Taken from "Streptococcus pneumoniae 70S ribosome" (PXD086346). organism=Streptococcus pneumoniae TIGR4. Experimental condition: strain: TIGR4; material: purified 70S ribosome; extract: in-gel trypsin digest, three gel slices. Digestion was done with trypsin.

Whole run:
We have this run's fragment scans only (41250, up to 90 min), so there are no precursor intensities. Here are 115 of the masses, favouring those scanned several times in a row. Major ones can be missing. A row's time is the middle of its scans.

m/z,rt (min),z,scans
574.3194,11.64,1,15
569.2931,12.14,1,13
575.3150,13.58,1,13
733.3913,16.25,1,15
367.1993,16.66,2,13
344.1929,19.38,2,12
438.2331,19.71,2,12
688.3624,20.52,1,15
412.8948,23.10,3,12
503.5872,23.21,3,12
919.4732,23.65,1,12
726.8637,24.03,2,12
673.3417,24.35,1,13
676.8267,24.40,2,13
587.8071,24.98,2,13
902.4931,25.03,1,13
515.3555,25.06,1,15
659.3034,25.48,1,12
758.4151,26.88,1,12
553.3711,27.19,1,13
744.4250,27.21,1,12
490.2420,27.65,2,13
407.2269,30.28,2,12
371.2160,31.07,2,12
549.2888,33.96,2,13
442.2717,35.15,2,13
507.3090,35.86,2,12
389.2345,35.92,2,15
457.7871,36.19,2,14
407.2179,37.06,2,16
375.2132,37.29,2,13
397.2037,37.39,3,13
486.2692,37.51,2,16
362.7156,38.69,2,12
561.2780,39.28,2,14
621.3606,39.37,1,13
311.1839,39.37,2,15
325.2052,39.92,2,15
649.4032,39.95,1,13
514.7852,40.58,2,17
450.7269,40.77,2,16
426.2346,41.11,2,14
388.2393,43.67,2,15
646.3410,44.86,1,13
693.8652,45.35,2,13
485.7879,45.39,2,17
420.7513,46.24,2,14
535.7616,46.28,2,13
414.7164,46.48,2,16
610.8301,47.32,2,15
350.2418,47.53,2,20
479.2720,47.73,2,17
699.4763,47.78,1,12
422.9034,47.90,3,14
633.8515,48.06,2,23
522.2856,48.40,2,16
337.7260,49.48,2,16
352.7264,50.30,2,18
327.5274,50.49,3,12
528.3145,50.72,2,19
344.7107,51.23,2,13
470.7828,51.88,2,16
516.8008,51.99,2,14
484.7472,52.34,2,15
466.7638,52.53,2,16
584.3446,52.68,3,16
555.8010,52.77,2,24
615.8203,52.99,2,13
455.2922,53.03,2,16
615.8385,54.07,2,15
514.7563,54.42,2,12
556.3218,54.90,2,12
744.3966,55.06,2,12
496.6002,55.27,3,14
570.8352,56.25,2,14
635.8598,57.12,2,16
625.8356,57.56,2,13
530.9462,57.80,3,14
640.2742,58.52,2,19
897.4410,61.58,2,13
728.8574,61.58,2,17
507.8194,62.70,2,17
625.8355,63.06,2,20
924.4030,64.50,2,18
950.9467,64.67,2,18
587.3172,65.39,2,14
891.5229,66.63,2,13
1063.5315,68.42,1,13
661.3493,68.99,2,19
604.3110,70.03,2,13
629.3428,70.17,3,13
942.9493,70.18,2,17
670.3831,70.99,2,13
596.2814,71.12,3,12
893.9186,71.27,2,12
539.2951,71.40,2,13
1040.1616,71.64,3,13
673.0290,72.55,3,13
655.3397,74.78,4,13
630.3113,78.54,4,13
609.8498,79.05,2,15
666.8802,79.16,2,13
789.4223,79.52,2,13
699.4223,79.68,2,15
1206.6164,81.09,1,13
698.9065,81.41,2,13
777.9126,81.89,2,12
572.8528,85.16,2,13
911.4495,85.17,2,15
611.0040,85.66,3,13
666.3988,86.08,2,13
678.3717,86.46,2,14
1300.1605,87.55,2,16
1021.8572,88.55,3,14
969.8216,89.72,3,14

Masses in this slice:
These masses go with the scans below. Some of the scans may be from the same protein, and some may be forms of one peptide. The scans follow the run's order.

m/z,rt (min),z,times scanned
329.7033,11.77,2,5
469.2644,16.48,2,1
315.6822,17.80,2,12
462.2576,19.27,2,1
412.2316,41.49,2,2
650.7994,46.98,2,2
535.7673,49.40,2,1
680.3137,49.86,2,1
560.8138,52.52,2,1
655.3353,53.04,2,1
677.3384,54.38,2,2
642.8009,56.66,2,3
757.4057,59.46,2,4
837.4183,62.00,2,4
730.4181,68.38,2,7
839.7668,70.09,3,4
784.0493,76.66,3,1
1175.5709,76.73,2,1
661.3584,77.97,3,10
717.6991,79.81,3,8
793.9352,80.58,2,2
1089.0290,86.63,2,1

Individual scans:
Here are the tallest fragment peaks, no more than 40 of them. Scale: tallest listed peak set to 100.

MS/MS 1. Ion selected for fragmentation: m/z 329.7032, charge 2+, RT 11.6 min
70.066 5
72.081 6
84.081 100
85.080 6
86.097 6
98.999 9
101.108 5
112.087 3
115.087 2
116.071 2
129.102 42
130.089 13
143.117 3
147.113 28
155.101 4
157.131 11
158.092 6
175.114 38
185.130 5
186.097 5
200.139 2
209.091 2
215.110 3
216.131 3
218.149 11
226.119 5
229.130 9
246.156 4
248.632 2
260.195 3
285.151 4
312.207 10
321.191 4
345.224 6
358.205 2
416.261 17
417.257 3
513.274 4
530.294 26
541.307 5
Fragment assignments: no ion series assigned
Rank 1: unknown

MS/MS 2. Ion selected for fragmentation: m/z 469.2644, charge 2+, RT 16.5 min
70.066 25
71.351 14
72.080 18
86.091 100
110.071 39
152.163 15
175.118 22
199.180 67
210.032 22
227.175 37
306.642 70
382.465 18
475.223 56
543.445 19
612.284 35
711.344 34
Fragment assignments:
175.118 → y(1) +R
475.223 → y(4) +GEN
612.284 → y(5) +H
306.642 → y(5)++
711.344 → y(6) +V
227.175 → b(2) +II
199.180 → a(2)
72.080 → V immonium
110.071 → H immonium
Rank 1: IIVHGENR - 99%

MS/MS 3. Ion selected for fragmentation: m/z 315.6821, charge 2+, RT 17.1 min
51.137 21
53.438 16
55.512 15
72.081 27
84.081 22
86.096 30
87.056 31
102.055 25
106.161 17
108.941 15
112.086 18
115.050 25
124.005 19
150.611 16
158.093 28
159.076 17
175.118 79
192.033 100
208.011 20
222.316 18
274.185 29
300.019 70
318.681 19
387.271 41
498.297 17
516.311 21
Fragment assignments: no ion series assigned
Rank 1: unknown

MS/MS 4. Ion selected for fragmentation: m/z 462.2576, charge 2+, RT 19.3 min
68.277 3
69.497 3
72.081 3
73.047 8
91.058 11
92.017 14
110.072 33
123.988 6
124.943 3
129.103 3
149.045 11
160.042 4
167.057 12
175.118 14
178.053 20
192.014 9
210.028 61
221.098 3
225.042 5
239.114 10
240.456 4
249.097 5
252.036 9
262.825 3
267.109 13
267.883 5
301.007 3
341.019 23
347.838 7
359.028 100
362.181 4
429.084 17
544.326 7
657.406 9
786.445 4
Fragment assignments:
175.118 → y(1) +R
544.326 → y(6)
657.406 → y(7) +I
786.445 → y(8) +E
267.109 → b(2) +HE
249.097 → b(2)-H2O
362.181 → b(3)-H2O
239.114 → a(2)
72.081 → V immonium
110.072 → H immonium
Rank 1: HEIGAAAVR - 99%

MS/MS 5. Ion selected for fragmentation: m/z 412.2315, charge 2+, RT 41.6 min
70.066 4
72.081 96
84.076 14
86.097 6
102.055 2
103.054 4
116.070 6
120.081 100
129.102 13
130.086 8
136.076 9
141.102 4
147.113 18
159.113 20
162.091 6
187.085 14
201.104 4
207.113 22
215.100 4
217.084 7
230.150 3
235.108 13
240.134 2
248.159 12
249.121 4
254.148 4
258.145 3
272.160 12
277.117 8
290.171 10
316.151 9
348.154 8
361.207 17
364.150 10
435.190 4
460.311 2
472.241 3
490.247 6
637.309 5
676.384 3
Fragment assignments:
147.113 → y(1) +K
248.159 → y(2) +T
460.311 → y(4) +VL
676.384 → y(6) +SE
235.108 → b(2) +FS
364.150 → b(3) +E
129.102 → y(1)-H2O
130.086 → y(1)-NH3
230.150 → y(2)-H2O
207.113 → a(2)
316.151 → int(SEV)
72.081 → V immonium
86.097 → L/I immonium
102.055 → E immonium
120.081 → F immonium
Rank 1: FSEVLTK - 75%; else something unlisted - 25%

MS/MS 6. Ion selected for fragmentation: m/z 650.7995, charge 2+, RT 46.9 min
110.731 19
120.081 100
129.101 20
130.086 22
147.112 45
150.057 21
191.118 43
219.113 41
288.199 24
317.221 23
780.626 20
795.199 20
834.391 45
Fragment assignments:
147.112 → y(1) +K
317.221 → y(3) +GI
834.391 → y(7)
219.113 → b(2) +FA
129.101 → y(1)-H2O
130.086 → y(1)-NH3
191.118 → a(2)
120.081 → F immonium
Rank 1: FATM[Oxidation]C[Carbamidomethyl]EEVGIK - 90%

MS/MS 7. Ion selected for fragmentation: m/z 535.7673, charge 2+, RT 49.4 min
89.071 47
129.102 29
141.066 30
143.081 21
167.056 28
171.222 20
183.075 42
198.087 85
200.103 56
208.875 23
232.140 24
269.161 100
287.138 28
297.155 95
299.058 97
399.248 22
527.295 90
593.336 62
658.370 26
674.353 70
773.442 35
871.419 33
Fragment assignments:
593.336 → y(5)
871.419 → y(7) +YD
200.103 → b(2) +AQ
183.075 → b(2)-NH3
Rank 1: AQYDFVTAR - 90%

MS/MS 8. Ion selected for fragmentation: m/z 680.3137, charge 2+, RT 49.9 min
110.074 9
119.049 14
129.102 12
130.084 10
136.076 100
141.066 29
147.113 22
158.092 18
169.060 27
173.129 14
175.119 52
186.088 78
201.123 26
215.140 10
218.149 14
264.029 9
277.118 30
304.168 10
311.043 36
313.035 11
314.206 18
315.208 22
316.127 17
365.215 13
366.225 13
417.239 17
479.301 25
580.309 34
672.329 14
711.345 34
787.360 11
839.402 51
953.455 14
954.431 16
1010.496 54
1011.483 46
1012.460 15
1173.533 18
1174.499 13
Fragment assignments:
175.119 → y(1) +R
417.239 → y(3) +IE
580.309 → y(4) +Y
711.345 → y(5) +M
839.402 → y(7) +GA
953.455 → y(8) +N
1173.533 → y(10) +YG
186.088 → b(2) +AN
169.060 → b(2)-NH3
158.092 → a(2)
136.076 → Y immonium
Rank 1: ANYGNGAMYIER via the M+1 peak - 99%

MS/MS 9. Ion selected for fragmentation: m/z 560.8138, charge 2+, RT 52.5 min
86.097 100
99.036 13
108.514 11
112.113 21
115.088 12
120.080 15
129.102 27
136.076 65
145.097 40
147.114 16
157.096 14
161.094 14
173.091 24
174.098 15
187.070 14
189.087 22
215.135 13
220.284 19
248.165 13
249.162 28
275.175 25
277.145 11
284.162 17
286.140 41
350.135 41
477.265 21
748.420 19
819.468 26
Fragment assignments:
147.114 → y(1) +K
248.165 → y(2) +T
477.265 → y(5) +AGT
748.420 → y(8) +SAI
819.468 → y(9) +A
189.087 → b(2) +TS
129.102 → y(1)-H2O
284.162 → b(3)-H2O
161.094 → a(2)
86.097 → L/I immonium
Rank 1: TSIASAIAGTTK - 99%

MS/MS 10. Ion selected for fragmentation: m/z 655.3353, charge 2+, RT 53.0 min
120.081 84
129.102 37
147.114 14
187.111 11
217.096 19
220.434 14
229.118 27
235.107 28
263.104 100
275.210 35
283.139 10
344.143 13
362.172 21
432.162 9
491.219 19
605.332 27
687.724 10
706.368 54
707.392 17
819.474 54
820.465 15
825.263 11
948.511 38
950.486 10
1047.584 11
Fragment assignments:
147.114 → y(1) +K
275.210 → y(2) +K
605.332 → y(6)
229.118 → b(2) +DL
129.102 → y(1)-H2O
120.081 → F immonium
Rank 1: DLEISFGEGSKK - 90%

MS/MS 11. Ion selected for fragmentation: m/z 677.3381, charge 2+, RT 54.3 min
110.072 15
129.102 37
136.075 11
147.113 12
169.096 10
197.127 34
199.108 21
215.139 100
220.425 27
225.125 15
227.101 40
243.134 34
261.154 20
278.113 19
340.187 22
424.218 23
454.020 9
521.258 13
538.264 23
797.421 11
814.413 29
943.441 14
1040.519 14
Fragment assignments:
147.113 → y(1) +K
261.154 → y(2) +N
424.218 → y(3) +Y
538.264 → y(4) +N
814.413 → y(6) +LY
943.441 → y(7) +E
1040.519 → y(8) +P
243.134 → b(2) +EI
129.102 → y(1)-H2O
225.125 → b(2)-H2O
215.139 → a(2)
169.096 → int(AP)
199.108 → int(PE-CO)
227.101 → int(PE)
278.113 → int(YN)
340.187 → int(PEL)
136.075 → Y immonium
Rank 1: EIAPELYNYNK - 99%

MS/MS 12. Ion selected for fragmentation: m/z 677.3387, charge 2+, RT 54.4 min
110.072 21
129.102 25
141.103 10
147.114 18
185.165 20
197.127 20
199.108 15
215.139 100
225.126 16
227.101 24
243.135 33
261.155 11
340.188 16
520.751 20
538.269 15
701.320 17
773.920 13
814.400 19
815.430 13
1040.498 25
The same precursor as scan 11 and at about the same time. Shared peaks include that scan's b(2), y(1), y(2), y(4), y(6) and y(8).
Fragment assignments:
147.114 → y(1) +K
261.155 → y(2) +N
538.269 → y(4) +NY
701.320 → y(5) +Y
814.400 → y(6) +L
1040.498 → y(8) +PE
520.751 → y(8)++
243.135 → b(2) +EI
129.102 → y(1)-H2O
225.126 → b(2)-H2O
215.139 → a(2)
199.108 → int(PE-CO)
227.101 → int(PE)
340.188 → int(PEL)
Rank 1: EIAPELYNYNK - 99%

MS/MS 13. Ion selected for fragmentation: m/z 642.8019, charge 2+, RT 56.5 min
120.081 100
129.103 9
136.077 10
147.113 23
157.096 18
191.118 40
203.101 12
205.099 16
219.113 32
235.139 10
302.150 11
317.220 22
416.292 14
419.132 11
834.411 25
Against scan 6, this peptide measures about 16.00 Da lighter. Recurring here: scan 6's b(2), y(1) and y(3).
Fragment assignments:
147.113 → y(1) +K
317.220 → y(3) +GI
416.292 → y(4) +V
834.411 → y(7) +C[Carbamidomethyl]EE
219.113 → b(2) +FA
129.103 → y(1)-H2O
302.150 → b(3)-H2O
191.118 → a(2)
120.081 → F immonium
Rank 1: FATMC[Carbamidomethyl]EEVGIK - 99%

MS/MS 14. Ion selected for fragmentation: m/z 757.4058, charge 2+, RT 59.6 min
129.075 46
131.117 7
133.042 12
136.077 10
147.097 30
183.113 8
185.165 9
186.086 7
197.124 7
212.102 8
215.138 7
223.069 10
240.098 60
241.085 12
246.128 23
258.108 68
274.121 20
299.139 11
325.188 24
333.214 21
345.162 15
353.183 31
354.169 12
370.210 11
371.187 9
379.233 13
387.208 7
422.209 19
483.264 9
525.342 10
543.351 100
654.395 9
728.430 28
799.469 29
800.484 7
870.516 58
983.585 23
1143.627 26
Fragment assignments:
333.214 → y(3) +SVK
543.351 → y(5) +PL
728.430 → y(7) +GQ
799.469 → y(8) +A
870.516 → y(9) +A
983.585 → y(10) +I
1143.627 → y(11) +C[Carbamidomethyl]
258.108 → b(2) +EQ
371.187 → b(3) +I
525.342 → y(5)-H2O
240.098 → b(2)-H2O
241.085 → b(2)-NH3
353.183 → b(3)-H2O
354.169 → b(3)-NH3
186.086 → int(GQ)
246.128 → int(IC[Carbamidomethyl]-CO)
274.121 → int(IC[Carbamidomethyl])
345.162 → int(C[Carbamidomethyl]IA)
387.208 → int(IC[Carbamidomethyl]I)
133.042 → C(cam) immonium
Rank 1: EQIC[Carbamidomethyl]IAAGQPLSVK - 99%

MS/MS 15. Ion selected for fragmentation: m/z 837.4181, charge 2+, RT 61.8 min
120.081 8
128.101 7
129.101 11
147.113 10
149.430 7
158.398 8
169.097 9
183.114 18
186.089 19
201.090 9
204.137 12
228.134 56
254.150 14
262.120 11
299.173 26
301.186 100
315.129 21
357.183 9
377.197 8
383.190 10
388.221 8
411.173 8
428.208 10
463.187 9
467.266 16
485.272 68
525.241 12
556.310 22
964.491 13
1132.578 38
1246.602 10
Fragment assignments:
147.113 → y(1) +K
204.137 → y(2) +G
301.186 → y(3) +P
388.221 → y(4) +S
485.272 → y(5) +P
556.310 → y(6) +A
964.491 → y(9) +FNF
1132.578 → y(11) +PA
228.134 → b(2) +IN
299.173 → b(3) +A
428.208 → b(4) +E
129.101 → y(1)-H2O
467.266 → y(5)-H2O
169.097 → int(PA)
186.089 → int(NA)
262.120 → int(FN)
315.129 → int(NAE)
120.081 → F immonium
Rank 1: INAENPAFNFAPSPGK - 99%

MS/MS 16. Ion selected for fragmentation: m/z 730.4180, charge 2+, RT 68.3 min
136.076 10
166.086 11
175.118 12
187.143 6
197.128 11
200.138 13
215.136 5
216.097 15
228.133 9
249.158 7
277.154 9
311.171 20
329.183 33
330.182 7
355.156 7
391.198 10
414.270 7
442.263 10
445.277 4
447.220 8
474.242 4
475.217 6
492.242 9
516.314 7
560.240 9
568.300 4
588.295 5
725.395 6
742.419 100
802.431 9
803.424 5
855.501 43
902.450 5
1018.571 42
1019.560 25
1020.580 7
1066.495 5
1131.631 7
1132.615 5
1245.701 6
Fragment assignments:
175.118 → y(1) +R
742.419 → y(8)
855.501 → y(9) +L
1018.571 → y(10) +Y
1131.631 → y(11) +L
1245.701 → y(12) +N
215.136 → b(2) +IT
329.183 → b(3) +N
442.263 → b(4) +L
725.395 → y(8)-NH3
197.128 → b(2)-H2O
311.171 → b(3)-H2O
588.295 → b(5)-NH3
187.143 → a(2)
414.270 → a(4)
200.138 → int(NL-CO)
216.097 → int(TN)
228.133 → int(NL)
249.158 → int(LY-CO)
277.154 → int(LY)
391.198 → int(NLY)
492.242 → int(TNLY)
136.076 → Y immonium
Rank 1: ITNLYLPSGGVGLR - 90%

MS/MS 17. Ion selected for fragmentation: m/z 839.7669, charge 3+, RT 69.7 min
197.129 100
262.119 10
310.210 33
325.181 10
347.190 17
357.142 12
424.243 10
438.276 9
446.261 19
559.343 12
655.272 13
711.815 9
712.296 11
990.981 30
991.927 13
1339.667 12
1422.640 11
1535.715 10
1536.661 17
Fragment assignments:
347.190 → y(3) +AEK
446.261 → y(4) +V
559.343 → y(5) +I
1339.667 → y(12)
990.981 → y(19)++
325.181 → b(4)
310.210 → int(PVI)
357.142 → int(PGSD)
Rank 1: AGVPVIPGSDGEVHNSEEALIVAEK - 90%

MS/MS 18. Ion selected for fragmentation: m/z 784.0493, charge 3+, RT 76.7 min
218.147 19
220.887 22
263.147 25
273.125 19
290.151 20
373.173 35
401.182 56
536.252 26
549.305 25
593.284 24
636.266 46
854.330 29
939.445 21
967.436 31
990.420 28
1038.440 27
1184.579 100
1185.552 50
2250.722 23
Fragment assignments:
218.147 → y(2) +AK
549.305 → y(5) +SMI
1184.579 → y(10)
373.173 → b(4)
636.266 → int(PPYYD)
Rank 1: VDSAVYPGYTIPPYYDSMIAK - 60%; else something unlisted - 40%

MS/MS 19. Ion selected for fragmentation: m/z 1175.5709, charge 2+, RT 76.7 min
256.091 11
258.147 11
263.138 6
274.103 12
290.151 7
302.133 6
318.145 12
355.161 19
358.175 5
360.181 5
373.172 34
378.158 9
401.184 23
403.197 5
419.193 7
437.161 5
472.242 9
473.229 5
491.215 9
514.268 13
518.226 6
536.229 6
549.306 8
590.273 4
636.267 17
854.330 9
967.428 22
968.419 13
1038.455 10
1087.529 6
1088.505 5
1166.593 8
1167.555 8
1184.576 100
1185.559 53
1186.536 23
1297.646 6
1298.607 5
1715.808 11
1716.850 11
Fragment assignments:
549.306 → y(5)
1087.529 → y(9)
1184.576 → y(10) +P
1297.646 → y(11) +I
1715.808 → y(15)
302.133 → b(3) +VDS
373.172 → b(4) +A
472.242 → b(5) +V
1166.593 → b(11)
1167.555 → y(10)-NH3
355.161 → b(4)-H2O
256.091 → int(DSA-H2O)
258.147 → int(SAV)
274.103 → int(DSA)
318.145 → int(YPG)
358.175 → int(PPY)
419.193 → int(PGYT)
636.267 → int(PPYYD)
Rank 1: VDSAVYPGYTIPPYYDSMIAK - 90%

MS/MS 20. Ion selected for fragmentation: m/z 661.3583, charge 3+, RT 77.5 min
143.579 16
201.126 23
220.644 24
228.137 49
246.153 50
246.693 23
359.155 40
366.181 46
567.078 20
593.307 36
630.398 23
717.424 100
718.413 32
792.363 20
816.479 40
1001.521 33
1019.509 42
Fragment assignments:
630.398 → y(6)
717.424 → y(7) +S
816.479 → y(8) +V
228.137 → b(2) +VQ
593.307 → b(5) +VEH
1019.509 → b(9)
1001.521 → b(9)-H2O
201.126 → int(VT)
359.155 → int(SGVD)
366.181 → int(VEH)
Rank 1: VQVEHPVTEFVSGVDIVK - 90%

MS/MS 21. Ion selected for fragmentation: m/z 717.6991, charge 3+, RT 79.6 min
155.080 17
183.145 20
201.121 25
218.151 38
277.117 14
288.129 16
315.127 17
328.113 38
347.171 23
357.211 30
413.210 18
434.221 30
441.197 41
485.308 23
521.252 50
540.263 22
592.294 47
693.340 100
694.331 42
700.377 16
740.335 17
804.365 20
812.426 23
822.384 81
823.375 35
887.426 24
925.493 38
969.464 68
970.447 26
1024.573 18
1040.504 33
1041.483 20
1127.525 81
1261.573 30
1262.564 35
Fragment assignments:
218.151 → y(2) +AK
434.221 → y(4) +SE
521.252 → y(5) +S
592.294 → y(6) +A
693.340 → y(7) +T
347.171 → y(7)++
822.384 → y(8) +E
969.464 → y(9) +F
1040.504 → y(10) +A
1127.525 → y(11) +S
357.211 → b(3) +KVE
485.308 → b(4) +K
812.426 → b(7) +PDD
925.493 → b(8) +L
1024.573 → b(9) +V
201.121 → y(2)-NH3
804.365 → y(8)-H2O
277.117 → int(FE)
328.113 → int(PDD)
441.197 → int(PDDL)
540.263 → int(PDDLV)
Rank 1: KVEKPDDLVSAFETASSEAK - 99%

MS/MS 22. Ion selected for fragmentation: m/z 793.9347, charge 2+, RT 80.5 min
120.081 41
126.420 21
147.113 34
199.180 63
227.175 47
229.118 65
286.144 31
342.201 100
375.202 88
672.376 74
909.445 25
Fragment assignments:
147.113 → y(1) +K
375.202 → y(3) +PM
672.376 → y(6) +PSL
227.175 → b(2) +LL
342.201 → b(3) +D
199.180 → a(2)
229.118 → int(LD)
120.081 → F immonium
Rank 1: LLDIGAGAGFPSLPMK - 90%

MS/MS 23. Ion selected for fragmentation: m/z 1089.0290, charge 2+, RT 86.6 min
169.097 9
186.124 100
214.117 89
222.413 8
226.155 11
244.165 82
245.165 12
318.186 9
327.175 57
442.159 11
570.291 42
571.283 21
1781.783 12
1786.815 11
Fragment assignments:
244.165 → y(2) +PK
214.117 → b(2) +NV
570.291 → b(6)
226.155 → y(2)-H2O
186.124 → a(2)
Rank 1: NVIAGDYDTSFLM[Oxidation]ETFLPK - 60%; else something unlisted - 40%

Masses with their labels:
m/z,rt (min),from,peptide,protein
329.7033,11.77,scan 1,unknown,-
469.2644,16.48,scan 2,IIVHGENR,accC
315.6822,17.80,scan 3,unknown,-
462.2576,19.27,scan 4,HEIGAAAVR,accC
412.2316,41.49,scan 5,FSEVLTK (uncertain),"Transcriptional regulator (A0A0H2UPA1), if the peptide is right"
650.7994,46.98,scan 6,FATM[Oxidation]C[Carbamidomethyl]EEVGIK,accC
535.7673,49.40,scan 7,AQYDFVTAR,rsmG
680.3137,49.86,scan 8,ANYGNGAMYIER via the M+1 peak,accC
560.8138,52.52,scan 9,TSIASAIAGTTK,Replication-associated recombination protein A (A0A0H2URL5)
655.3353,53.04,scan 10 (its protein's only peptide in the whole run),DLEISFGEGSKK,amiF (rests on one peptide)
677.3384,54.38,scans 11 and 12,EIAPELYNYNK,Transcriptional regulator (A0A0H2UPA1)
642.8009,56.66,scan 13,FATMC[Carbamidomethyl]EEVGIK,accC
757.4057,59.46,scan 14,EQIC[Carbamidomethyl]IAAGQPLSVK,accC
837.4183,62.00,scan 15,INAENPAFNFAPSPGK,accC
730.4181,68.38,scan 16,ITNLYLPSGGVGLR,accC
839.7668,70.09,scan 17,AGVPVIPGSDGEVHNSEEALIVAEK,accC
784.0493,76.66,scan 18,VDSAVYPGYTIPPYYDSMIAK (uncertain),"accC, if the peptide is right"
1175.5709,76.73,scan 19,VDSAVYPGYTIPPYYDSMIAK,accC
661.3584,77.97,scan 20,VQVEHPVTEFVSGVDIVK,accC
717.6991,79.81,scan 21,KVEKPDDLVSAFETASSEAK,accC
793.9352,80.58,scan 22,LLDIGAGAGFPSLPMK,rsmG
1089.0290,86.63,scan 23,NVIAGDYDTSFLM[Oxidation]ETFLPK (uncertain),"accC, if the peptide is right"

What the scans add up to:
- Scans 2, 4, 6, 8, 13, 14, 15, 16, 17, 19, 20 and 21: 11 peptides of Biotin carboxylase (accC, A0A0H2UNK1). These scans cover residues 91-101, 126-150, 170-201, 253-261, 294-325 and 340-398 of its 455 residues. Scans 18 and 23 may belong here too.
- Scans 7 and 22: 2 peptides of Ribosomal RNA small subunit methyltransferase G (rsmG, Q97QD4). These scans cover residues 74-89 and 140-148 of its 237 residues.